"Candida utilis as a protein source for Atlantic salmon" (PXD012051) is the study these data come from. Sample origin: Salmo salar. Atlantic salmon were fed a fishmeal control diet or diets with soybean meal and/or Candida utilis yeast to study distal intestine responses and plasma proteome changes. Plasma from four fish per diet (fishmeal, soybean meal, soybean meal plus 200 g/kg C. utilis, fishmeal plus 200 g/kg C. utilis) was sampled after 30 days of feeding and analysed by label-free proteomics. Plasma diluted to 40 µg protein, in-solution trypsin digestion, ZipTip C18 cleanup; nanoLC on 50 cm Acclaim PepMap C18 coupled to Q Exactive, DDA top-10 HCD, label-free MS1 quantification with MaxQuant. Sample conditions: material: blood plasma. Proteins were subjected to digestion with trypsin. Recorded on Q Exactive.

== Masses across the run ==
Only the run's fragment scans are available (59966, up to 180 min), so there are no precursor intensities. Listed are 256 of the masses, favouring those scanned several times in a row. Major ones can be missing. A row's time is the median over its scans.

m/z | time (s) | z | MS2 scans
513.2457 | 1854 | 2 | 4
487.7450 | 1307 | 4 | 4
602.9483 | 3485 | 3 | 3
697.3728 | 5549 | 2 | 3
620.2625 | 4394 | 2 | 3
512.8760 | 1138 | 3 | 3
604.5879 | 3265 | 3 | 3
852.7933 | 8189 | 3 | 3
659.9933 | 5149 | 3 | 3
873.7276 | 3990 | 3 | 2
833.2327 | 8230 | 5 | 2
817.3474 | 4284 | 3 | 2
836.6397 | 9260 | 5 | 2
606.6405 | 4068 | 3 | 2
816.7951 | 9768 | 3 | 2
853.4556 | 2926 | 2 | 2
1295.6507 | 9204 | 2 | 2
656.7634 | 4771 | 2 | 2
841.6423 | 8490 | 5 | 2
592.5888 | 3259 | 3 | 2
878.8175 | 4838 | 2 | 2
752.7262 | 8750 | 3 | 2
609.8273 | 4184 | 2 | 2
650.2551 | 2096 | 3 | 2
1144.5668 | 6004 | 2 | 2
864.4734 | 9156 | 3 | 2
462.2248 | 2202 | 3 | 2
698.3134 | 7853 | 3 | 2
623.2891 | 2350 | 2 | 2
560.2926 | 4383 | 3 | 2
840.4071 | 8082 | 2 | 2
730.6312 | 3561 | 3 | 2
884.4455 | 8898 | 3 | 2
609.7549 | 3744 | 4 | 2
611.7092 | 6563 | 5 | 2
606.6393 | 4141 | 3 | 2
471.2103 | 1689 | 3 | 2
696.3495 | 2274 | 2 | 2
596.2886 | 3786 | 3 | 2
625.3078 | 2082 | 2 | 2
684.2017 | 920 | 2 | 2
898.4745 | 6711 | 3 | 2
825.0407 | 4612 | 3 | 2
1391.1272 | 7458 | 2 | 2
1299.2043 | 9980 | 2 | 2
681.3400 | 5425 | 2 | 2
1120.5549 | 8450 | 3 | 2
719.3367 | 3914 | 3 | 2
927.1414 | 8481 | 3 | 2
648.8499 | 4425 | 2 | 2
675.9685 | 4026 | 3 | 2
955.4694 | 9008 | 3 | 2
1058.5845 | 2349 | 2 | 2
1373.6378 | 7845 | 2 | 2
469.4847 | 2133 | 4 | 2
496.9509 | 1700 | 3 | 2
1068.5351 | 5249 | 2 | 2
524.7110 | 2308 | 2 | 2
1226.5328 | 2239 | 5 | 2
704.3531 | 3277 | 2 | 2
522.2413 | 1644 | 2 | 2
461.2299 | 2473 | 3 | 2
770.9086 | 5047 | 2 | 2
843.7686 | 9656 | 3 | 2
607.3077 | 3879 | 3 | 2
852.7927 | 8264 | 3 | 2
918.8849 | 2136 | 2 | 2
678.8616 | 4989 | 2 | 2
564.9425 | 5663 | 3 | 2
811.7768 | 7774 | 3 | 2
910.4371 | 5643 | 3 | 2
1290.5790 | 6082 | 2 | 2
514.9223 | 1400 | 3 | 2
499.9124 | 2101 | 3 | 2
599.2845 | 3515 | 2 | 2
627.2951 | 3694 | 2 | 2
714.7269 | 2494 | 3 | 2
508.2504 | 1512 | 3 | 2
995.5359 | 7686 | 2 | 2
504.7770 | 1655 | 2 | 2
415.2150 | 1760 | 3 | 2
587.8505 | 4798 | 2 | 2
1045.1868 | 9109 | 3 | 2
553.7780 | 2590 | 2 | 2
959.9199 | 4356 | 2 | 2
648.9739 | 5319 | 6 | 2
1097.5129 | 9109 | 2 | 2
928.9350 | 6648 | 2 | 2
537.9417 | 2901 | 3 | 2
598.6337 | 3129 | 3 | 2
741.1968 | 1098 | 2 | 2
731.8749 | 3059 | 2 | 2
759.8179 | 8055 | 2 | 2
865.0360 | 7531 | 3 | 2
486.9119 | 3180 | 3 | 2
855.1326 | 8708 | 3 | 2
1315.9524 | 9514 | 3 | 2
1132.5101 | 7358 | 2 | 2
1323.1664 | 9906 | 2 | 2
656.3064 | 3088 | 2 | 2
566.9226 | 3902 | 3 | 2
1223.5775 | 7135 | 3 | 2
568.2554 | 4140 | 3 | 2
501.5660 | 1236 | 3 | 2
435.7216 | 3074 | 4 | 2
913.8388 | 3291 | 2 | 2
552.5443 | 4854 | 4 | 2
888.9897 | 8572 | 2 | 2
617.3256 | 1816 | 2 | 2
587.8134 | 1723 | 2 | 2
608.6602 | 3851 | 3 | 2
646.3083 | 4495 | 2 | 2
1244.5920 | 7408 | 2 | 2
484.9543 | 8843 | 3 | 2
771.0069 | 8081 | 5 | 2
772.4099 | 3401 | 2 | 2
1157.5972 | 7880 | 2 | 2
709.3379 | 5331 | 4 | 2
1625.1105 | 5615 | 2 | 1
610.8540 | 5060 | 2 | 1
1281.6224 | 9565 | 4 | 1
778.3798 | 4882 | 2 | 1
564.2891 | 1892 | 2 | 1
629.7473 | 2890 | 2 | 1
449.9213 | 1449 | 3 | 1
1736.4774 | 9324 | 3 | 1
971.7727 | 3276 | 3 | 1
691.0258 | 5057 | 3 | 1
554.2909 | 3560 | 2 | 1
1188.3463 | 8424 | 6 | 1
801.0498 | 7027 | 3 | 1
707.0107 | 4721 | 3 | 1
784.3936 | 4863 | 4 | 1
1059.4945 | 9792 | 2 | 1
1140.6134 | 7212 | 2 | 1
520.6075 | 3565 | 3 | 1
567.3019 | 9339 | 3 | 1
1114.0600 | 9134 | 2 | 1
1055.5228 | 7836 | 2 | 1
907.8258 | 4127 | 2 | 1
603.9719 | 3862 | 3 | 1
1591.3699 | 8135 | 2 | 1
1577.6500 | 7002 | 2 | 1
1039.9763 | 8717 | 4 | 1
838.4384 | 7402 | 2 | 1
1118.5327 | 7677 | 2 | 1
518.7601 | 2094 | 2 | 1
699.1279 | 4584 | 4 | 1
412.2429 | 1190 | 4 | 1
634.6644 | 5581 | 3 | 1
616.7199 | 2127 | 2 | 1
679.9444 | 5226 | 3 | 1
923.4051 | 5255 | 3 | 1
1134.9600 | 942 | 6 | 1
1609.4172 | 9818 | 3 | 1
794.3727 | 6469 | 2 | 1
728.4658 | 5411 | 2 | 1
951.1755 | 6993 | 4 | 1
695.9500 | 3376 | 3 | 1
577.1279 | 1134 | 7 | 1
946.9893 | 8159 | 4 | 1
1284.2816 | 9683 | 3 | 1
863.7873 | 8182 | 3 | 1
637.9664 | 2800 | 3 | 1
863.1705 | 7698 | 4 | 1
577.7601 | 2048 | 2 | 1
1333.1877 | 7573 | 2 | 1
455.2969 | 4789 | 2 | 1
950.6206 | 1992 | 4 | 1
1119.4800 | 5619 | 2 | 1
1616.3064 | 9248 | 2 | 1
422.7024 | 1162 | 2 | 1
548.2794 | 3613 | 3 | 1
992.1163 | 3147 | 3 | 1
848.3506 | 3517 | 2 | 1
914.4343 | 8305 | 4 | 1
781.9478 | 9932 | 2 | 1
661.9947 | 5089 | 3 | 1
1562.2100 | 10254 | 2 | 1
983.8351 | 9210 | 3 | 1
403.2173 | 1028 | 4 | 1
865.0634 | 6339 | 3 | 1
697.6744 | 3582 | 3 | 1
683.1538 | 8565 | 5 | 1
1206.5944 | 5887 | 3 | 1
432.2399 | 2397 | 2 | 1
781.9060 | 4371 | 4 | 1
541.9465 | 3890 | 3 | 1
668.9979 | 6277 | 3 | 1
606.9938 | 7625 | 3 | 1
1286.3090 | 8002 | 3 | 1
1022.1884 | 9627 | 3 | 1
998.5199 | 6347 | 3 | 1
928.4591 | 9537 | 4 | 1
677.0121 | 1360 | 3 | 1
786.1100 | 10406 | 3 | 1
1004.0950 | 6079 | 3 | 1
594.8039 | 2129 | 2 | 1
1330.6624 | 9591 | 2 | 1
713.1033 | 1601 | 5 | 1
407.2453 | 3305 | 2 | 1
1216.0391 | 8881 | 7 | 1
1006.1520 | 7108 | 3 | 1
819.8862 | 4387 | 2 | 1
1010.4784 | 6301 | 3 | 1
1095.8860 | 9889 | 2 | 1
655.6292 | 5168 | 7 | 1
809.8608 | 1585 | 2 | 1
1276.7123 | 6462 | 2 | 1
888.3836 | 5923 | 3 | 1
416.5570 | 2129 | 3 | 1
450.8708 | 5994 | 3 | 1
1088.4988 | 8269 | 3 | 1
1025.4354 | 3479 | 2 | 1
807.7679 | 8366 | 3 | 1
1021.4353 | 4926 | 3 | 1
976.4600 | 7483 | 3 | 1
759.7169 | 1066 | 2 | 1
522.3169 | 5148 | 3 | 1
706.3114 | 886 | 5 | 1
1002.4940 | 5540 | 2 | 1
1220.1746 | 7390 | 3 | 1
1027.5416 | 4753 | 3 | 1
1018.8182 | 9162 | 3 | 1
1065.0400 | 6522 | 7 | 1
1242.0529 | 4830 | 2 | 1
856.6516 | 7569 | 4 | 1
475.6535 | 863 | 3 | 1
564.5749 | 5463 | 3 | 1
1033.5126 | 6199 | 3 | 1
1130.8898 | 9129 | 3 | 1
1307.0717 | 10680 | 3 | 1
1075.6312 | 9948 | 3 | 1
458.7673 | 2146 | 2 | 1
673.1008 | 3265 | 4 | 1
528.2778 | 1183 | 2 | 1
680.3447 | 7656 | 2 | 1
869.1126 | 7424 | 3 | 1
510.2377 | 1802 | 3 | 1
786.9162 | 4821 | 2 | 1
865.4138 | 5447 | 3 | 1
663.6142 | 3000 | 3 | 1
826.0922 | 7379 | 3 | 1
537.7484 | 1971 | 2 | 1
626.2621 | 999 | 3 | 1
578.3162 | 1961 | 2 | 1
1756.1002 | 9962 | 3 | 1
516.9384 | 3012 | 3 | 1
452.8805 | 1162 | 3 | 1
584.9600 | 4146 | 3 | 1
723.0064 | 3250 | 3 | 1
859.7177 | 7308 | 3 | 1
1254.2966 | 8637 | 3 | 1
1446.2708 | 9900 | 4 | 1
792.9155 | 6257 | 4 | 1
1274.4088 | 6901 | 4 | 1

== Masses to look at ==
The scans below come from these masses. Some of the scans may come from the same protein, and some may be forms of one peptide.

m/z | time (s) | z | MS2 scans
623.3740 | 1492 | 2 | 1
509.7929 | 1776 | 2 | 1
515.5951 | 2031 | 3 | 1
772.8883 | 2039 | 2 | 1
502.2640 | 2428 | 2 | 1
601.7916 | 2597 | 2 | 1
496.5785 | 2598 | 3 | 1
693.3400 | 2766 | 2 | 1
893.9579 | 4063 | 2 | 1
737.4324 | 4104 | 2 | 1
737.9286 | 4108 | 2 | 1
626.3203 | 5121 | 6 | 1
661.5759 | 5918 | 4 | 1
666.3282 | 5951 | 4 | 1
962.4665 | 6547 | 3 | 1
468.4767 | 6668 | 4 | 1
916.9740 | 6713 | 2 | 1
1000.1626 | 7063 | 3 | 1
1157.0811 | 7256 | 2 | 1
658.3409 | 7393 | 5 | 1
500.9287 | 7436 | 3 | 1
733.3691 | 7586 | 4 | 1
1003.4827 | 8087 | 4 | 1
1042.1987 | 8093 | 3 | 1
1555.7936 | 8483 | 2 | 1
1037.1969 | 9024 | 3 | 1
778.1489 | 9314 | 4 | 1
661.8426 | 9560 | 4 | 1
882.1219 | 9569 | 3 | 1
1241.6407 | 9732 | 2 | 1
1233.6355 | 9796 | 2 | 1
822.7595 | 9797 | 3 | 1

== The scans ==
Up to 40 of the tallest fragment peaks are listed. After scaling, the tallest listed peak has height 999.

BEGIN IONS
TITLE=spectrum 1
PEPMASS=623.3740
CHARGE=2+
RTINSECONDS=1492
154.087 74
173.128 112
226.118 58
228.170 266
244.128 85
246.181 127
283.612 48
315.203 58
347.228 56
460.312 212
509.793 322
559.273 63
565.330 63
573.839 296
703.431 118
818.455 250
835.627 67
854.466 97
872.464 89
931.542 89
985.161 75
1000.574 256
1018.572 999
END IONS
Best hit: VKSIDKDLTVK - almost certain, 99%
Source protein: Complement C3 (LOC106595495, A0A1S3QRL5)
Assigned peaks: y2 246.18, y3 347.23, y4 460.31, y6 703.43, y7 818.46, y8 931.54, y9 1018.57, y9++ 509.79, y10++ 573.84, b2 228.17, b3 315.20, b9 1000.57, y10-NH3++ 565.33, int. DK 244.13

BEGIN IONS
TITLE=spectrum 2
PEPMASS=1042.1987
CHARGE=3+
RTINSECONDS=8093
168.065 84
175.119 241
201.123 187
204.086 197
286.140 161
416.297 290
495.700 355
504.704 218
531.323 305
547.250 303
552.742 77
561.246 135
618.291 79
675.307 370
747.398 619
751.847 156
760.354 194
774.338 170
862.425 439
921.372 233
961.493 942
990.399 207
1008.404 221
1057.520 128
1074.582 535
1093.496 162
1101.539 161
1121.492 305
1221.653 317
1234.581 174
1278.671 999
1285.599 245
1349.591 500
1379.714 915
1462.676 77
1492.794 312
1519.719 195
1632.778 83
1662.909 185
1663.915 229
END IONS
Best hit: NSERDATM[Oxidation]SILDIGLLTGFIVDTDDLKR - almost certain, 99%
Source protein: Complement C3 (LOC106595495, A0A1S3QRL5)
Assigned peaks: y1 175.12, y3 416.30, y4 531.32, y6 747.40, y7 862.43, y8 961.49, y9 1074.58, y10 1221.65, y11 1278.67, y12 1379.71, y13 1492.79, y15 1662.91, b7 774.34, b8 921.37, b9 1008.40, b9++ 504.70, b10 1121.49, b10++ 561.25, b11 1234.58, b12 1349.59, b12++ 675.31, b13 1462.68, b14 1519.72, b14++ 760.35, b15 1632.78, b9-H2O 990.40, b9-H2O++ 495.70, b10-NH3++ 552.74, b12-CH4SO 1285.60, b14-NH3++ 751.85, a10 1093.50, int. SI 201.12, int. DIG 286.14, y15 M+1 1663.92

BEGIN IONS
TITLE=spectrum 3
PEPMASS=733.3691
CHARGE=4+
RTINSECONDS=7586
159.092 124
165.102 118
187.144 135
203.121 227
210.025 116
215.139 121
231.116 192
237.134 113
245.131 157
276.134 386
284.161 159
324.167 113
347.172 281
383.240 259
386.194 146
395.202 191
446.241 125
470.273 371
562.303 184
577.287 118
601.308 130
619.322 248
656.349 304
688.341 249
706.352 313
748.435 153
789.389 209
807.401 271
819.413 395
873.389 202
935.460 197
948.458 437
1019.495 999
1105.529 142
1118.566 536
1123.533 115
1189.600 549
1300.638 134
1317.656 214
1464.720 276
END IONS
Best hit: KVGGGYGSTQSTIMVFQAVAEYWSHVK - almost certain, 99%
Source protein: Complement C3 (LOC106595495, A0A1S3QRL5)
Assigned peaks: y3 383.24, y4 470.27, y5 656.35, y6 819.41, y7 948.46, y8 1019.50, y9 1118.57, y10 1189.60, y11 1317.66, y12 1464.72, b6 562.30, b7 619.32, b8 706.35, b9 807.40, b10 935.46, b12 1123.53, y11-NH3 1300.64, b7-H2O 601.31, b8-H2O 688.34, b9-H2O 789.39, b9-H2O++ 395.20, b12-H2O 1105.53, int. TI-CO 187.14, int. MV-CO 203.12, int. TI 215.14, int. MV 231.12, int. HV 237.13, int. IM 245.13, int. FQ 276.13, int. SHV 324.17, int. FQA 347.17, int. VFQA 446.24, imm. W 159.09

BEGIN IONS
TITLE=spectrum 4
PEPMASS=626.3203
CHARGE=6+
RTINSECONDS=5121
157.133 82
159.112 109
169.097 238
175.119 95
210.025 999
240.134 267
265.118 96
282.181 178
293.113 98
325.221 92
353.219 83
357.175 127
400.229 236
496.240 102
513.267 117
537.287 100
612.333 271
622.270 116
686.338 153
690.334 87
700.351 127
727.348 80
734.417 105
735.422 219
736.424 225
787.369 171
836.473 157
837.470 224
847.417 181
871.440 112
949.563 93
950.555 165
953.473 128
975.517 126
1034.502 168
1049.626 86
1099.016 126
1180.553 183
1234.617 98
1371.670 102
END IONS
Best hit: VQEVGVLQPAAISVYEYYNQKHC[Carbamidomethyl]VKFYHPQR picked at isotope +2 - highly likely, 95%
Source protein: Complement C3 (LOC106595495, A0A1S3QRL5)
Assigned peaks: y1 175.12, y3 400.23, y4 537.29, y5 700.35, y6 847.42, y7 975.52, y9 1234.62, y10 1371.67, y10++ 686.34, y13++ 871.44, y15++ 1034.50, y16++ 1099.02, y17++ 1180.55, y17+++ 787.37, b3 357.18, b5 513.27, b6 612.33, b5-NH3 496.24, int. PAA 240.13, int. PAAI 353.22

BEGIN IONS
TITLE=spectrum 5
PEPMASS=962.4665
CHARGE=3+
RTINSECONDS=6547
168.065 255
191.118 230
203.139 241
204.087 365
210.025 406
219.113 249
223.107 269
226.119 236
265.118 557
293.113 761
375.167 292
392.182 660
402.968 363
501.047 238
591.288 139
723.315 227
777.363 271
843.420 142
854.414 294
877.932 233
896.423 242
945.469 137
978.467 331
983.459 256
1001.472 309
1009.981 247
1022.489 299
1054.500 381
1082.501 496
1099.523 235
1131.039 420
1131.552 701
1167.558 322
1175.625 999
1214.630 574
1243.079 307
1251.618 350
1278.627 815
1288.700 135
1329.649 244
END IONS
Best hit: FASPQLDHWPVPGGHQYTLEATSYAL - highly likely, 90%
Source protein: Complement C3 (LOC106595495, A0A1S3QRL5)
Assigned peaks: y2 203.14, y10 1131.55, b2 219.11, b8 896.42, b9 1082.50, b11 1278.63, b16++ 877.93, b18++ 1009.98, b20++ 1131.04, b18-NH3++ 1001.47, a2 191.12, int. PQLDH 591.29, int. PQLDHW 777.36

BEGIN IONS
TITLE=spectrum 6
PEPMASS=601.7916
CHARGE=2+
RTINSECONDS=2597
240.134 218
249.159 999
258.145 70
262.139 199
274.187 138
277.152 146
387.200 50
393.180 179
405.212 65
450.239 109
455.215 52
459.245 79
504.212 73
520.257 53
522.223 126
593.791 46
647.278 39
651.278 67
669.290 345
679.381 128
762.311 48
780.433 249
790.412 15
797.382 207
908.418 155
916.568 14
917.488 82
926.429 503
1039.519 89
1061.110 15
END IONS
Best hit: YIEKFEMDK - almost certain, 99%
Source protein: Complement C3 (LOC106595495, A0A1S3QRL5)
Assigned peaks: y2 262.14, y3 393.18, y4 522.22, y5 669.29, y6 797.38, y7 926.43, y8 1039.52, y8++ 520.26, b2 277.15, y4-H2O 504.21, y5-H2O 651.28, y7-H2O 908.42, a2 249.16, int. EK-H2O 240.13, int. EK 258.15, int. EKF-H2O 387.20, int. EKF 405.21

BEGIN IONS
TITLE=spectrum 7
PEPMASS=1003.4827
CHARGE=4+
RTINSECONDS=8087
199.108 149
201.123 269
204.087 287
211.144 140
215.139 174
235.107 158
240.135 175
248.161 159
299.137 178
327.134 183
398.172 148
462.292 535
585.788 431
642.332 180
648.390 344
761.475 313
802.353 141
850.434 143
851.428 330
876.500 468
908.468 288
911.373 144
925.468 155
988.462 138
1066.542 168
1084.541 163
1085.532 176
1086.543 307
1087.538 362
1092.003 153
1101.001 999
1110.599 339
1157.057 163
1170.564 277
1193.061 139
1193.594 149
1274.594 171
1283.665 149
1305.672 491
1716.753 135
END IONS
Best hit: ASGN[Deamidated]GEATLSVVTLYYALPEEKDSDC[Carbamidomethyl]ESFDLSVTLTK - about even, 50%
Source protein: Complement C3 (LOC106595495, A0A1S3QRL5), if the peptide is right
Assigned peaks: y2 248.16, y4 462.29, y6 648.39, y7 761.48, y8 876.50, y10 1110.60, y15 1716.75, y20++ 1157.06, b9 802.35, b11 988.46, b12 1087.54, y19-NH3++ 1092.00, b13-H2O 1170.56, b14-H2O 1283.67, int. YYA 398.17

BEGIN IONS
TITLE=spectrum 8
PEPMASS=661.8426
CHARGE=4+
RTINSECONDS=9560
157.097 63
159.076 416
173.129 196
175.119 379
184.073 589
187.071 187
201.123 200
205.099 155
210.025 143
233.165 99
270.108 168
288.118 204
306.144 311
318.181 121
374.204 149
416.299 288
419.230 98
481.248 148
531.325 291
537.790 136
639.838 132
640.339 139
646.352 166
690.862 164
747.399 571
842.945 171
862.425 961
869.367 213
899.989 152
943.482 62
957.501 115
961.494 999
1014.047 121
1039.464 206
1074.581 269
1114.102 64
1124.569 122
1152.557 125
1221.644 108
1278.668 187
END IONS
Compared with scan 2, the neutral mass is about 480.23 Da lighter. The peaks in common include that scan's y3, y4, y6, y7, y8, y9, y10 and y11. Shifted by that mass: that scan's b12 to 869.37 (b8 here), b14 to 1039.46 (b10 here), b15 to 1152.56 (b11 here).
Best hit: DATMSILDIGLLTGFIVDTDDLKR and a sodium ion in place of a proton (+21.982 Da), position not fixed by the fragments - highly likely, 90%
Source protein: Complement C3 (LOC106595495, A0A1S3QRL5)
Assigned peaks: y1 175.12, y3 416.30, y4 531.33, y5 646.35, y6 747.40, y6++ 374.20, y7 862.43, y8 961.49, y8++ 481.25, y9 1074.58, y9++ 537.79, y10 1221.64, y11 1278.67, y11++ 639.84, b2 187.07, b3 288.12, b8 869.37, b10 1039.46, b11 1152.56, y8-H2O 943.48, b3-H2O 270.11, a2 159.08, a11 1124.57, int. SI-CO 173.13, int. SI 201.12, int. GF 205.10, int. TGF 306.14, int. GFI 318.18, int. LTGF 419.23, y11++ M+1 640.34

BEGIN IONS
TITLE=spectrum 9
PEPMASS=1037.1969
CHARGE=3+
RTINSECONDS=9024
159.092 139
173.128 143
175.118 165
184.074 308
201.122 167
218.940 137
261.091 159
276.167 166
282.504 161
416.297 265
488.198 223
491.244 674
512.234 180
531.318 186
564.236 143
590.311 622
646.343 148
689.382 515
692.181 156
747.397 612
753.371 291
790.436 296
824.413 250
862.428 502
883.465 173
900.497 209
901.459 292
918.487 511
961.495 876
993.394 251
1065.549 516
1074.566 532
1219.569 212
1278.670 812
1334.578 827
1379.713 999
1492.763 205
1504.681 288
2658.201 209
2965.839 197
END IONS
Against scan 2, this peptide measures about 15.01 Da lighter. Shared peaks include scan 2's y3, y4, y6, y7, y8, y9, y11 and y12. Moved by the same mass: that scan's b9 to 993.39, b11 to 1219.57, b12 to 1334.58, b14 to 1504.68.
Best hit: N[Deamidated]SERDATMSILDIGLLTGFIVDTDDLKR - highly likely, 85%
Source protein: Complement C3 (LOC106595495, A0A1S3QRL5)
Assigned peaks: y1 175.12, y3 416.30, y4 531.32, y5 646.34, y6 747.40, y7 862.43, y8 961.50, y9 1074.57, y11 1278.67, y12 1379.71, b9 993.39, b11 1219.57, b12 1334.58, b14 1504.68, b9-H2O++ 488.20, int. SI-CO 173.13, int. SI 201.12

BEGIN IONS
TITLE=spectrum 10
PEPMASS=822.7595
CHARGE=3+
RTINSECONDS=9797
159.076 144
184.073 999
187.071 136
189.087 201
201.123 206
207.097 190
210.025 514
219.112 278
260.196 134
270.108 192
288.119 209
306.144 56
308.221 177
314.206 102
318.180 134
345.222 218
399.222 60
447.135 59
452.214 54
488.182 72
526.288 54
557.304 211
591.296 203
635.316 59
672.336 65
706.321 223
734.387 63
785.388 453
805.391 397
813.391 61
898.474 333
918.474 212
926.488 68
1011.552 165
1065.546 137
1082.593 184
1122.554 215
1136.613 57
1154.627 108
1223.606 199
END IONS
Best hit: DATMSILDIGLLTGFIVDTDDLK - highly likely, 90%
Source protein: Complement C3 (LOC106595495, A0A1S3QRL5)
Assigned peaks: y2 260.20, y5 591.30, y6 706.32, y7 805.39, y8 918.47, y9 1065.55, y10 1122.55, y11 1223.61, b2 187.07, b3 288.12, b3-H2O 270.11, b5-H2O 488.18, a2 159.08, int. TGF 306.14, int. SIL 314.21, int. GFI 318.18, int. LDIG 399.22, int. DTDD 447.14

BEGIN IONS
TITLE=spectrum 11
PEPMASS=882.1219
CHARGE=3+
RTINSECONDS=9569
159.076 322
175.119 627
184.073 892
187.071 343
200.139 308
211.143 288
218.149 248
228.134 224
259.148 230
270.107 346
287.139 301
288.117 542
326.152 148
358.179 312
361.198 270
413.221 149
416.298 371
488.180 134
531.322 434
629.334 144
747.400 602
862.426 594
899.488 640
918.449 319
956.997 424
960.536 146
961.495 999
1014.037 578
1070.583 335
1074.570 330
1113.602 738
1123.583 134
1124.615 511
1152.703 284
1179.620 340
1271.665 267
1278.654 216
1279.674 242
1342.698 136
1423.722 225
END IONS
The same neutral mass as scan 8, in a different charge state and at about the same time. Recurring here: that scan's y1, y3, y4, y6, y7, y8, y9 and y11.
Best hit: DATMSILDIGLLTGFIVDTDDLKR with a sodium ion in place of a proton (+21.982 Da) (unlocalised) - highly likely, 90%
Source protein: Complement C3 (LOC106595495, A0A1S3QRL5)
Assigned peaks: y1 175.12, y3 416.30, y4 531.32, y6 747.40, y7 862.43, y8 961.50, y9 1074.57, y11 1278.65, y17++ 957.00, y20++ 1113.60, b2 187.07, b3 288.12, b14 1423.72, y3-NH3++ 200.14, y5-NH3 629.33, b3-H2O 270.11, b5-H2O 488.18, a2 159.08

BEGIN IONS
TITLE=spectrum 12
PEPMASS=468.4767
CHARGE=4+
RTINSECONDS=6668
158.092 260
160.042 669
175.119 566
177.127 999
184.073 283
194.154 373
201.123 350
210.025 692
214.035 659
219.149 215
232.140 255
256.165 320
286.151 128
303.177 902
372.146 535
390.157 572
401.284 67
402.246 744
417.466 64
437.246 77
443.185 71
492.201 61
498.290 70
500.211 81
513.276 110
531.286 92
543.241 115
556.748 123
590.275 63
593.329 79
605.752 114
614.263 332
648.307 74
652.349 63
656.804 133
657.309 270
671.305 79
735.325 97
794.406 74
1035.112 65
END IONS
Best hit: DLKDFDLDINLEVAGR with a calcium ion in place of two protons (+37.947 Da); the site is not settled - about even, 40%
Source protein: Complement C3 (LOC106595495, A0A1S3QRL5), if the peptide is right
Assigned peaks: y1 175.12, y2 232.14, y3 303.18, y4 402.25, y5 531.29, b7++ 443.19, b10++ 614.26, b12++ 735.33, y1-NH3 158.09, y3-NH3 286.15, y5-H2O 513.28, y14-NH3++ 794.41, b10-NH3++ 605.75

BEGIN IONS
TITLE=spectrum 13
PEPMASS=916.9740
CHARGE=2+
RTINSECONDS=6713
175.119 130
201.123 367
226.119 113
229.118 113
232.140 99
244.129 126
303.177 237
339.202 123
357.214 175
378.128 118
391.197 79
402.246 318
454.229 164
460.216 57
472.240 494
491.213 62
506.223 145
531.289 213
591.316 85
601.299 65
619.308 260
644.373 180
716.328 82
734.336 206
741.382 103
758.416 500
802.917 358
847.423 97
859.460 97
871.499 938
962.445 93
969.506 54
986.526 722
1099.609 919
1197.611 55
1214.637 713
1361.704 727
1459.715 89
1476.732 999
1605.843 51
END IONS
Best hit: DLKDFDLDINLEVAGR - almost certain, 99%
Source protein: Complement C3 (LOC106595495, A0A1S3QRL5)
Assigned peaks: y1 175.12, y2 232.14, y3 303.18, y4 402.25, y5 531.29, y6 644.37, y7 758.42, y8 871.50, y9 986.53, y10 1099.61, y11 1214.64, y12 1361.70, y13 1476.73, y14++ 802.92, y15++ 859.46, b2 229.12, b3 357.21, b4 472.24, b5 619.31, b6 734.34, b7 847.42, b8 962.45, y7-NH3 741.38, y9-NH3 969.51, y11-NH3 1197.61, y13-NH3 1459.72, b3-H2O 339.20, b4-H2O 454.23, b5-H2O 601.30, b6-H2O 716.33, a2 201.12, a5 591.32, int. KD 244.13, int. DFD 378.13, int. KDF 391.20, int. DFDL 491.21, int. KDFD 506.22

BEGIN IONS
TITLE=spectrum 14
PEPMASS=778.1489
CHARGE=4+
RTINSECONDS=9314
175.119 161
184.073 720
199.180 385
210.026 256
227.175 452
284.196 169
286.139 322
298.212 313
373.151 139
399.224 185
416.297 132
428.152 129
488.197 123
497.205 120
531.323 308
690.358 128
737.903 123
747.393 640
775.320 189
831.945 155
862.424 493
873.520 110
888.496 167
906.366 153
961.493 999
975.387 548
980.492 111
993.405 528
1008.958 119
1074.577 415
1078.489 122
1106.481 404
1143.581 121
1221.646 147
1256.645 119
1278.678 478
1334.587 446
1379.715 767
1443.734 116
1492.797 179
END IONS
The same neutral mass as scan 9, in a different charge state, but 5 min later. Recurring here: scan 9's y1, y3, y4, y6, y7, y8, y9 and y12.
Best hit: N[Deamidated]SERDATMSILDIGLLTGFIVDTDDLKR - highly likely, 85%
Source protein: Complement C3 (LOC106595495, A0A1S3QRL5)
Assigned peaks: y1 175.12, y3 416.30, y4 531.32, y6 747.39, y7 862.42, y8 961.49, y9 1074.58, y10 1221.65, y12 1379.72, y12++ 690.36, y13 1492.80, y16++ 888.50, b7 775.32, b8 906.37, b9++ 497.21, b10 1106.48, b12 1334.59, y13-H2O++ 737.90, b9-H2O 975.39, b9-H2O++ 488.20, int. IL-CO 199.18, int. IL 227.18, int. IGL 284.20, int. DIG 286.14, int. LDIG 399.22

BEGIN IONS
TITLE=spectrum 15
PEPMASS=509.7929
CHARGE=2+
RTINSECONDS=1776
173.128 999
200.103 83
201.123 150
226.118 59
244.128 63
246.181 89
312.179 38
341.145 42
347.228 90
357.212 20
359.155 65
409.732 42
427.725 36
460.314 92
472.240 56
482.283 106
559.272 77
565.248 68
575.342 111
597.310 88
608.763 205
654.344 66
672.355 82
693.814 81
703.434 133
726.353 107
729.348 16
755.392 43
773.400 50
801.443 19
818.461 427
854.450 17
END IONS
Against scan 1, the neutral mass is about 227.16 Da lighter. Shared peaks include that scan's y2, y3, y4, y6 and y7. Moved by the same mass: scan 1's b9 to 773.40 (b7 here).
Best hit: SIDKDLTVK - almost certain, 99%
Source protein: Complement C3 (LOC106595495, A0A1S3QRL5)
Assigned peaks: y2 246.18, y3 347.23, y4 460.31, y5 575.34, y6 703.43, y7 818.46, y7++ 409.73, b2 201.12, b5 559.27, b6 672.36, b7 773.40, y7-NH3 801.44, b6-H2O 654.34, b7-H2O 755.39, a2 173.13, int. DK 244.13, int. IDK 357.21, int. DKD 359.16, int. IDKD 472.24

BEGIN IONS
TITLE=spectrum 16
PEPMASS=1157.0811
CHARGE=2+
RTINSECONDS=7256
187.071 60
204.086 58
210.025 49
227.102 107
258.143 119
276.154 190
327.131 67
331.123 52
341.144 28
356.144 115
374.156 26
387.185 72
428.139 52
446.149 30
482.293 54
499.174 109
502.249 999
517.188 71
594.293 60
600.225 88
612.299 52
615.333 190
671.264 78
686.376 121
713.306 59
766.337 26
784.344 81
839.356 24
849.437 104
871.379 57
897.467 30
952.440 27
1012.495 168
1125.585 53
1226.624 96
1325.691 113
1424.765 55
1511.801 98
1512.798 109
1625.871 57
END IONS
Best hit: ASGN[Deamidated]GEATLSVVTLYYALPEEK - highly likely, 95%
Source protein: Complement C3 (LOC106595495, A0A1S3QRL5)
Assigned peaks: y2 276.15, y4 502.25, y5 615.33, y6 686.38, y7 849.44, y8 1012.50, y9 1125.59, y10 1226.62, y11 1325.69, y12 1424.77, y13 1511.80, b4 331.12, b6 517.19, y2-H2O 258.14, y3-H2O 387.19, b6-H2O 499.17, b8-H2O 671.26, b9-H2O 784.34, b10-H2O 871.38, int. GE 187.07, int. PE 227.10, int. YY 327.13, int. PEE 356.14, y13 M+1 1512.80

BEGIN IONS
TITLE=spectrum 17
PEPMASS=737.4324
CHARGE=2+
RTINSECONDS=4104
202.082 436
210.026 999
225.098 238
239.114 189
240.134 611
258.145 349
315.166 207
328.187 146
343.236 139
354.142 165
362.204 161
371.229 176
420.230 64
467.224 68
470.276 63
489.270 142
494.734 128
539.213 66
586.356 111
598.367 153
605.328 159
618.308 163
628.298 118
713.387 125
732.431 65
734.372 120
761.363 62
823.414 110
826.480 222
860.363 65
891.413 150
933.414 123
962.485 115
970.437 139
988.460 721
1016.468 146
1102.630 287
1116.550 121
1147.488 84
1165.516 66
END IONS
Best hit: GSLILYLDKVSHK picked at isotope +1 - almost certain, 99%
Source protein: Complement C3 (LOC106595495, A0A1S3QRL5)
Assigned peaks: y4 470.28, y5 598.37, y7 826.48, b3 258.15, b4 371.23, b3-H2O 240.13, a4 343.24

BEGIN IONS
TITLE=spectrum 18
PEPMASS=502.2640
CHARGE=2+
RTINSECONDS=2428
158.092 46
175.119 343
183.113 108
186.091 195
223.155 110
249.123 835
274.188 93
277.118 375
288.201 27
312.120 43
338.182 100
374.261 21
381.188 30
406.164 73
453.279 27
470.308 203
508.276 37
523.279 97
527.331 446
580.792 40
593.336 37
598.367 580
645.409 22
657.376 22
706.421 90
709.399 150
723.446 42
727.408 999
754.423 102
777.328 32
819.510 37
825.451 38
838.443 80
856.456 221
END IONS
Best hit: FEEAGPVVR - almost certain, 99%
Source protein: Complement C3 (LOC106595495, A0A1S3QRL5)
Assigned peaks: y1 175.12, y2 274.19, y4 470.31, y5 527.33, y6 598.37, y7 727.41, y8 856.46, b2 277.12, b3 406.16, y1-NH3 158.09, y4-NH3 453.28, y7-H2O 709.40, y8-H2O 838.44, a2 249.12

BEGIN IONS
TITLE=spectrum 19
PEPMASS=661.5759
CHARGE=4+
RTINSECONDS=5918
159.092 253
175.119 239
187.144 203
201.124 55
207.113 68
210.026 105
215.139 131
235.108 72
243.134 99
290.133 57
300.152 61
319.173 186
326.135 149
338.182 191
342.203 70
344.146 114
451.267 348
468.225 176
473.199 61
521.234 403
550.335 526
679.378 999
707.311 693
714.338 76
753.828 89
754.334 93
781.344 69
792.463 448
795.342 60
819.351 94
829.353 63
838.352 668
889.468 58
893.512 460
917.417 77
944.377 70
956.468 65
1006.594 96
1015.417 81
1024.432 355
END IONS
Best hit: MDKTSHEDAKESFMLTIEVLYR - almost certain, 99%
Source protein: Complement C3 (LOC106595495, A0A1S3QRL5)
Assigned peaks: y1 175.12, y2 338.18, y3 451.27, y4 550.34, y5 679.38, y6 792.46, y7 893.51, y8 1006.59, b7 829.35, b8 944.38, b9 1015.42, b13++ 753.83, b14++ 819.35, b16-H2O++ 917.42, int. LT-CO 187.14, int. SF-CO 207.11, int. LT 215.14, int. SF 235.11, int. IE 243.13, int. IEV 342.20, b13++ M+1 754.33

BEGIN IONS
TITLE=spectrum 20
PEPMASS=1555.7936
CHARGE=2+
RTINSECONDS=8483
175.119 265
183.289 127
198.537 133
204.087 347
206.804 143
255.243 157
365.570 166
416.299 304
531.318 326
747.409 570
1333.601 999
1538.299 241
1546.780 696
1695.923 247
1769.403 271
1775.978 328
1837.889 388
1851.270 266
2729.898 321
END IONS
Best hit: NSERDATMSILDIGLLTGFIVDTDDLKR picked at isotope +2 - about even, 60%
Source protein: Complement C3 (LOC106595495, A0A1S3QRL5), if the peptide is right
Assigned peaks: y1 175.12, y3 416.30, y4 531.32, y6 747.41, y16 1775.98, b12 1333.60

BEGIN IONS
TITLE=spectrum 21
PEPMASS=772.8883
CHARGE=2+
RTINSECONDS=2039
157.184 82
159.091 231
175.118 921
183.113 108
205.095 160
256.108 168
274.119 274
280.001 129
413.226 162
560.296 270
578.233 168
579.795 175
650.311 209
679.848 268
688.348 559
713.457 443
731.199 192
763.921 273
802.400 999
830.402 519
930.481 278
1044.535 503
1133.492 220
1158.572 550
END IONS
Best hit: WSINNKNQFHTR - almost certain, 99%
Source protein: Complement C3 (LOC106595495, A0A1S3QRL5)
Assigned peaks: y1 175.12, y3 413.23, y4 560.30, y5 688.35, y6 802.40, y7 930.48, y8 1044.54, y9 1158.57, y9++ 579.80, y11++ 679.85, b2 274.12, b2-H2O 256.11, imm. W 159.09

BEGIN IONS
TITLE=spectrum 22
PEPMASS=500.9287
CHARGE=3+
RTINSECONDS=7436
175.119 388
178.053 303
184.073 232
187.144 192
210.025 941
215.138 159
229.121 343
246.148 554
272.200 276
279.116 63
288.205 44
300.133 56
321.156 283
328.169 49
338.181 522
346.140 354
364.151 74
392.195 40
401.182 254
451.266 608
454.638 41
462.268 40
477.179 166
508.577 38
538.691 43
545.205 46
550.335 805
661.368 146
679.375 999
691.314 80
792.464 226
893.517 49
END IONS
Relative to scan 19, this peptide measures about 1142.51 Da lighter. Recurring here: scan 19's y1, y2, y3, y4, y5, y6 and y7.
Best hit: ESFMLTIEVLYR - almost certain, 99%
Source protein: Complement C3 (LOC106595495, A0A1S3QRL5)
Assigned peaks: y1 175.12, y2 338.18, y3 451.27, y4 550.34, y5 679.38, y6 792.46, y7 893.52, b3 364.15, y2-NH3 321.16, y5-H2O 661.37, b3-H2O 346.14, b4-H2O 477.18, b6-H2O 691.31, int. LT-CO 187.14, int. LT 215.14, int. EV 229.12, int. FM 279.12

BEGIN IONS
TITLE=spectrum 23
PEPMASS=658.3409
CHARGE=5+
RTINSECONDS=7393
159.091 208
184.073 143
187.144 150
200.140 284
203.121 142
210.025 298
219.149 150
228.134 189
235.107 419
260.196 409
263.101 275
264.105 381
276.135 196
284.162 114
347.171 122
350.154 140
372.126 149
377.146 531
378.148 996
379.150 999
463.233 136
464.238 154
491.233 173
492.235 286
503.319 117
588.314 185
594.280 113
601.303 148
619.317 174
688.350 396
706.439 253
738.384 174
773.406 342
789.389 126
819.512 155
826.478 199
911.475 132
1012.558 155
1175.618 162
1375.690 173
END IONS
Best hit: KVGGGYGSTQSTIMVFQAVAEYWSHVKDLK picked at isotope +1 - highly likely, 85%
Source protein: Complement C3 (LOC106595495, A0A1S3QRL5)
Assigned peaks: y2 260.20, y4 503.32, y7 826.48, y8 1012.56, y9 1175.62, y9++ 588.31, y11 1375.69, y11++ 688.35, y13++ 773.41, b7 619.32, b7-H2O 601.30, b9-H2O 789.39, int. FQA 347.17, imm. W 159.09

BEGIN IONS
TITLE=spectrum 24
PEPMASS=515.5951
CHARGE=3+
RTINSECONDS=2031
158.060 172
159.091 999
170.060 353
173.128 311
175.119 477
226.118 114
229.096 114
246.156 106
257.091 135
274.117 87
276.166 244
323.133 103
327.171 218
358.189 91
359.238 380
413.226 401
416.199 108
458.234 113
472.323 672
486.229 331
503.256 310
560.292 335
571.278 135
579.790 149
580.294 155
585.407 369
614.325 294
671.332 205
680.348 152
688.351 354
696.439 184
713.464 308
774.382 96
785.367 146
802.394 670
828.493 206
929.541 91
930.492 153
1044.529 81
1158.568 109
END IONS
The same neutral mass as scan 21, at another charge and at about the same time. Recurring here: scan 21's y3, y4, y5, y6, y7, y8, y9 and y9++.
Best hit: WSINNKNQFHTR - almost certain, 99%
Source protein: Complement C3 (LOC106595495, A0A1S3QRL5)
Assigned peaks: y1 175.12, y2 276.17, y3 413.23, y4 560.29, y5 688.35, y6 802.39, y7 930.49, y8 1044.53, y9 1158.57, y9++ 579.79, b2 274.12, y6-NH3 785.37, y9-NH3++ 571.28, imm. W 159.09, y9++ M+1 580.29
Likely co-fragmented peptide: REEAKTDQLILAR [z=3] - y2 246.16, y3 359.24, y4 472.32, b4 486.23, y5 585.41, b5 614.33, y6 713.46, y7 828.49, y8 929.54

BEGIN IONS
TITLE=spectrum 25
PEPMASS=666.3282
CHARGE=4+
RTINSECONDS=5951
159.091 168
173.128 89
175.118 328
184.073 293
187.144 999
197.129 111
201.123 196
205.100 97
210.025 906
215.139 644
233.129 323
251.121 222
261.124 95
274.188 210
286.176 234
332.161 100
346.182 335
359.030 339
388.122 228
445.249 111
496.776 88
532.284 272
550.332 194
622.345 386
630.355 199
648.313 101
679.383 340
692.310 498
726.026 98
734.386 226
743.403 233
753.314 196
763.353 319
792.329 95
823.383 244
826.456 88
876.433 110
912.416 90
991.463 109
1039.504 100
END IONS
Best hit: MDKTSHEDAKESFM[Oxidation]LTIEVLYR picked at isotope +3 - about even, 40% / M[Oxidation]DKTSHEDAKESFMLTIEVLYR picked at isotope +3 - less likely, 15%
Source protein: Complement C3 (LOC106595495, A0A1S3QRL5), if the peptide is right
Assigned peaks (first sequence): y1 175.12, y4 550.33, y5 679.38

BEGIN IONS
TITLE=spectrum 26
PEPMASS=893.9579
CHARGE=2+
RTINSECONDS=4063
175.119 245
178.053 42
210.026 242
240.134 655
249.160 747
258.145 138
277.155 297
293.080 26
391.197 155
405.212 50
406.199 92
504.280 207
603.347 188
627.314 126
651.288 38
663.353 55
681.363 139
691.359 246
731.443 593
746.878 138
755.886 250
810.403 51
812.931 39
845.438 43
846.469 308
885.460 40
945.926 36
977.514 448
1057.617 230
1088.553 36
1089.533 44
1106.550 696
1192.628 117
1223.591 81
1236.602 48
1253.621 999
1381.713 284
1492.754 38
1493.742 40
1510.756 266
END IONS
Relative to scan 6, this peptide measures about 584.33 Da heavier. Shared peaks include that scan's b2. Moved by the same mass: that scan's y2 to 846.47 (y7 here), y3 to 977.51 (y8 here), y4 to 1106.55 (y9 here), y5 to 1253.62 (y10 here), y6 to 1381.71 (y11 here).
Best hit: YIEKFEMDKVLSER - almost certain, 99%
Source protein: Complement C3 (LOC106595495, A0A1S3QRL5)
Assigned peaks: y1 175.12, y3 391.20, y4 504.28, y5 603.35, y6 731.44, y7 846.47, y8 977.51, y9 1106.55, y10 1253.62, y10++ 627.31, y11 1381.71, y11++ 691.36, y12 1510.76, y12++ 755.89, b2 277.16, b3 406.20, b5 681.36, b6 810.40, y9-H2O 1088.55, y9-NH3 1089.53, y10-NH3 1236.60, y12-H2O 1492.75, y12-NH3 1493.74, y12-H2O++ 746.88, b5-H2O 663.35, a2 249.16, int. EK-H2O 240.13, int. EK 258.15, int. EKF 405.21

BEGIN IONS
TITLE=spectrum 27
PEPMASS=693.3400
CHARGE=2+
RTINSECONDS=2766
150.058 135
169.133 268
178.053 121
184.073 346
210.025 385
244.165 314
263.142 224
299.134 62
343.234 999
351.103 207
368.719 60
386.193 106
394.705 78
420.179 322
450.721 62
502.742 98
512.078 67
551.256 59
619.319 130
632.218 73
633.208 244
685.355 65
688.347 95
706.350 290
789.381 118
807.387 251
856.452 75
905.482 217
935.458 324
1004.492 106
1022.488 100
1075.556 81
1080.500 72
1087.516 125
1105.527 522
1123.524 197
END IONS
Against scan 3, this peptide measures about 1544.78 Da lighter. The peaks in common include scan 3's b7, b8 and b10.
Best hit: KVGGGYGSTQSTIM - almost certain, 99%
Source protein: Complement C3 (LOC106595495, A0A1S3QRL5)
Assigned peaks: y1 150.06, y2 263.14, b7 619.32, b8 706.35, b10 935.46, b11 1022.49, b9-H2O 789.38, b11-H2O++ 502.74, b12-H2O 1105.53

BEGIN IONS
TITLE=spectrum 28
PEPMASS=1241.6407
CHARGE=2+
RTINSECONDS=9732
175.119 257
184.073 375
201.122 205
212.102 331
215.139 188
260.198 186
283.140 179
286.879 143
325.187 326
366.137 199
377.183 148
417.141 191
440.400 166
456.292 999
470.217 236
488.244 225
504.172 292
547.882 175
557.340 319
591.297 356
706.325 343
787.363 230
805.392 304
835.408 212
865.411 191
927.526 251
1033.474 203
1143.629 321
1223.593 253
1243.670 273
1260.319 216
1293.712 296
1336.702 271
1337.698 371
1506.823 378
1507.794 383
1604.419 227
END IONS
Against scan 10, this peptide measures about 16.01 Da heavier. Recurring here: that scan's y2, y5, y6, y7 and y11.
Best hit: DATM[Oxidation]SILDIGLLTGFIVDTDDLK - highly likely, 90%
Source protein: Complement C3 (LOC106595495, A0A1S3QRL5)
Assigned peaks: y2 260.20, y5 591.30, y6 706.33, y7 805.39, y11 1223.59, y12 1336.70, y14 1506.82, b10 1033.47, b4-H2O 417.14, b5-H2O 504.17, y12 M+1 1337.70

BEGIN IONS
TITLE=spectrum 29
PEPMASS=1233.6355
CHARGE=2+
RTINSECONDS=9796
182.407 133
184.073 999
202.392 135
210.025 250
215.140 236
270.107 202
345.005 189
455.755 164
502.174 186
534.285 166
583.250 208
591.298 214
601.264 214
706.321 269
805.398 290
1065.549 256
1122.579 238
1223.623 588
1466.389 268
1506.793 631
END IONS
Same neutral mass as scan 10, in a different charge state and at about the same time. Shared peaks include that scan's y5, y6, y7, y9, y10 and y11.
Best hit: DATMSILDIGLLTGFIVDTDDLK - highly likely, 90%
Source protein: Complement C3 (LOC106595495, A0A1S3QRL5)
Assigned peaks: y5 591.30, y6 706.32, y7 805.40, y9 1065.55, y10 1122.58, y11 1223.62, y14 1506.79, b3-H2O 270.11, b6-H2O 601.26, int. LT 215.14

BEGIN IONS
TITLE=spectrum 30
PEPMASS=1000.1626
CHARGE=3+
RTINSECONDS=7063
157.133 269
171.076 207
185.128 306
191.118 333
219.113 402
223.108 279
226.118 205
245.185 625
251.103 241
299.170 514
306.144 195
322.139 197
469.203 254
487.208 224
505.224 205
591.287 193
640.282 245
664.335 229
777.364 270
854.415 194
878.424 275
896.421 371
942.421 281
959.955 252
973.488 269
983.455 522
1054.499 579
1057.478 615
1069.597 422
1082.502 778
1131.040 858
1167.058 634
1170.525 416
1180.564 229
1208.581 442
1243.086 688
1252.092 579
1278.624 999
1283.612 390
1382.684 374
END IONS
Relative to scan 5, the neutral mass is about 113.09 Da heavier. The peaks in common include scan 5's b2, b8, b9, b11 and b20++.
Best hit: FASPQLDHWPVPGGHQYTLEATSYALL - highly likely, 90%
Source protein: Complement C3 (LOC106595495, A0A1S3QRL5)
Assigned peaks: y2 245.19, b2 219.11, b3 306.14, b8 896.42, b9 1082.50, b11 1278.62, b20++ 1131.04, b23-NH3++ 1252.09, a2 191.12, int. SYA 322.14, int. PQLDH 591.29, int. PGGHQY 640.28, int. PQLDHW 777.36

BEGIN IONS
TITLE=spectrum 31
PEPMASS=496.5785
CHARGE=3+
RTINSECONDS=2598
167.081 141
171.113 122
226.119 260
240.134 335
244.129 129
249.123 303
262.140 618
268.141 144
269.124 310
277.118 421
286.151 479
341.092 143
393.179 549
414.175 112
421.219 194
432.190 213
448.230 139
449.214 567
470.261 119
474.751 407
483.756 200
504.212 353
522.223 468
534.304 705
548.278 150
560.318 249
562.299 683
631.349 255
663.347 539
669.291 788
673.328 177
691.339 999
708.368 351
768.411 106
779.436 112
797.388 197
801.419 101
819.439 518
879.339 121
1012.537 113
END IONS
Compared with scan 6, this peptide measures about 285.15 Da heavier. The peaks in common include scan 6's y2, y3, y4, y5 and y6. Moved by the same mass: that scan's b2 to 562.30 (b4 here).
Best hit: ERYIEKFEMDK - almost certain, 99%
Source protein: Complement C3 (LOC106595495, A0A1S3QRL5)
Assigned peaks: y2 262.14, y3 393.18, y4 522.22, y5 669.29, y6 797.39, b2 286.15, b3 449.21, b4 562.30, b5 691.34, b6 819.44, b7++ 483.76, b8++ 548.28, y2-H2O 244.13, y4-H2O 504.21, b2-H2O 268.14, b2-NH3 269.12, b3-NH3 432.19, b5-H2O 673.33, b6-H2O 801.42, b7-H2O++ 474.75, a3 421.22, a4 534.30, a5 663.35, int. FE-CO 249.12, int. FE 277.12

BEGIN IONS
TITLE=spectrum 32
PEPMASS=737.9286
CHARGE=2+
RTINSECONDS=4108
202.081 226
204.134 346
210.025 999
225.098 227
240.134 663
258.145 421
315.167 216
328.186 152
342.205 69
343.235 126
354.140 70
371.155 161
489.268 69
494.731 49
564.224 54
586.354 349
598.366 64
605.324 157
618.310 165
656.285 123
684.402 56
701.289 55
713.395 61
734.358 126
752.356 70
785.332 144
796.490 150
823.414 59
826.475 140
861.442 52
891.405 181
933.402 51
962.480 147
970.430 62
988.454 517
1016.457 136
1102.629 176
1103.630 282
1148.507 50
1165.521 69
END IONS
Best hit: GSLILYLDKVSHK picked at isotope +2 - highly likely, 90%
Source protein: Complement C3 (LOC106595495, A0A1S3QRL5)
Assigned peaks: y5 598.37, y6 713.40, y7 826.48, b3 258.15, b3-H2O 240.13

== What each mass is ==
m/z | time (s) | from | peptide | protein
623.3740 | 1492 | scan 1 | VKSIDKDLTVK | Complement C3 (A0A1S3QRL5)
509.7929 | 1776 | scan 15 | SIDKDLTVK | Complement C3 (A0A1S3QRL5)
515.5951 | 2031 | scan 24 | WSINNKNQFHTR | Complement C3 (A0A1S3QRL5)
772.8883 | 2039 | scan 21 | WSINNKNQFHTR | Complement C3 (A0A1S3QRL5)
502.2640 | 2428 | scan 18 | FEEAGPVVR | Complement C3 (A0A1S3QRL5)
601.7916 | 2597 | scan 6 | YIEKFEMDK | Complement C3 (A0A1S3QRL5)
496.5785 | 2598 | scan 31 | ERYIEKFEMDK | Complement C3 (A0A1S3QRL5)
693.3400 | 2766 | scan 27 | KVGGGYGSTQSTIM | Complement C3 (A0A1S3QRL5)
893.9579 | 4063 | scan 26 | YIEKFEMDKVLSER | Complement C3 (A0A1S3QRL5)
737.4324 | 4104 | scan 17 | GSLILYLDKVSHK picked at isotope +1 | Complement C3 (A0A1S3QRL5)
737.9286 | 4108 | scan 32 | GSLILYLDKVSHK picked at isotope +2 | Complement C3 (A0A1S3QRL5)
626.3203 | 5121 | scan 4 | VQEVGVLQPAAISVYEYYNQKHC[Carbamidomethyl]VKFYHPQR picked at isotope +2 | Complement C3 (A0A1S3QRL5)
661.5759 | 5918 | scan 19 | MDKTSHEDAKESFMLTIEVLYR | Complement C3 (A0A1S3QRL5)
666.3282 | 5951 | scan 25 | MDKTSHEDAKESFM[Oxidation]LTIEVLYR picked at isotope +3 (only a guess) | Complement C3 (A0A1S3QRL5), if the peptide is right
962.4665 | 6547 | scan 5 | FASPQLDHWPVPGGHQYTLEATSYAL | Complement C3 (A0A1S3QRL5)
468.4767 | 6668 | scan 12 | DLKDFDLDINLEVAGR + a calcium ion in place of two protons (+37.947 Da) (site open) (only a guess) | Complement C3 (A0A1S3QRL5), if the peptide is right
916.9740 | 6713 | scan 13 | DLKDFDLDINLEVAGR | Complement C3 (A0A1S3QRL5)
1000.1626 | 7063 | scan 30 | FASPQLDHWPVPGGHQYTLEATSYALL | Complement C3 (A0A1S3QRL5)
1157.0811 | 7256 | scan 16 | ASGN[Deamidated]GEATLSVVTLYYALPEEK | Complement C3 (A0A1S3QRL5)
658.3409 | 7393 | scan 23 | KVGGGYGSTQSTIMVFQAVAEYWSHVKDLK picked at isotope +1 | Complement C3 (A0A1S3QRL5)
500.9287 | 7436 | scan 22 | ESFMLTIEVLYR | Complement C3 (A0A1S3QRL5)
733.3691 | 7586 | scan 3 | KVGGGYGSTQSTIMVFQAVAEYWSHVK | Complement C3 (A0A1S3QRL5)
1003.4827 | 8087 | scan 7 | ASGN[Deamidated]GEATLSVVTLYYALPEEKDSDC[Carbamidomethyl]ESFDLSVTLTK (uncertain) | Complement C3 (A0A1S3QRL5), if the peptide is right
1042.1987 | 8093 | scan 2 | NSERDATM[Oxidation]SILDIGLLTGFIVDTDDLKR | Complement C3 (A0A1S3QRL5)
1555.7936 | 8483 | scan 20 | NSERDATMSILDIGLLTGFIVDTDDLKR picked at isotope +2 (uncertain) | Complement C3 (A0A1S3QRL5), if the peptide is right
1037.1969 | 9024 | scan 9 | N[Deamidated]SERDATMSILDIGLLTGFIVDTDDLKR | Complement C3 (A0A1S3QRL5)
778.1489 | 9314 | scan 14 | N[Deamidated]SERDATMSILDIGLLTGFIVDTDDLKR | Complement C3 (A0A1S3QRL5)
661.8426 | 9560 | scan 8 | DATMSILDIGLLTGFIVDTDDLKR + a sodium ion in place of a proton (+21.982 Da) (site open) | Complement C3 (A0A1S3QRL5)
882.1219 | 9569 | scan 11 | DATMSILDIGLLTGFIVDTDDLKR with a sodium ion in place of a proton (+21.982 Da); the site is not settled | Complement C3 (A0A1S3QRL5)
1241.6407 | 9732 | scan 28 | DATM[Oxidation]SILDIGLLTGFIVDTDDLK | Complement C3 (A0A1S3QRL5)
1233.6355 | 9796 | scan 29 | DATMSILDIGLLTGFIVDTDDLK | Complement C3 (A0A1S3QRL5)
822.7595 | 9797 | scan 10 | DATMSILDIGLLTGFIVDTDDLK | Complement C3 (A0A1S3QRL5)

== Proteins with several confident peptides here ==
- Scans 1, 2, 3, 4, 5, 6, 8, 9, 10, 11, 13, 14, 15, 16, 17, 18, 19, 21, 22, 23, 24, 26, 27, 28, 29, 30, 31 and 32: 21 peptides of Complement C3 (LOC106595495, A0A1S3QRL5). These scans cover residues 1211-1237, 1245-1253, 1260-1302, 1308-1319, 1323-1355, 1371-1420, 1426-1454 and 1466-1496 of its 1664 residues. Scans 7, 12, 20 and 25 may belong here too.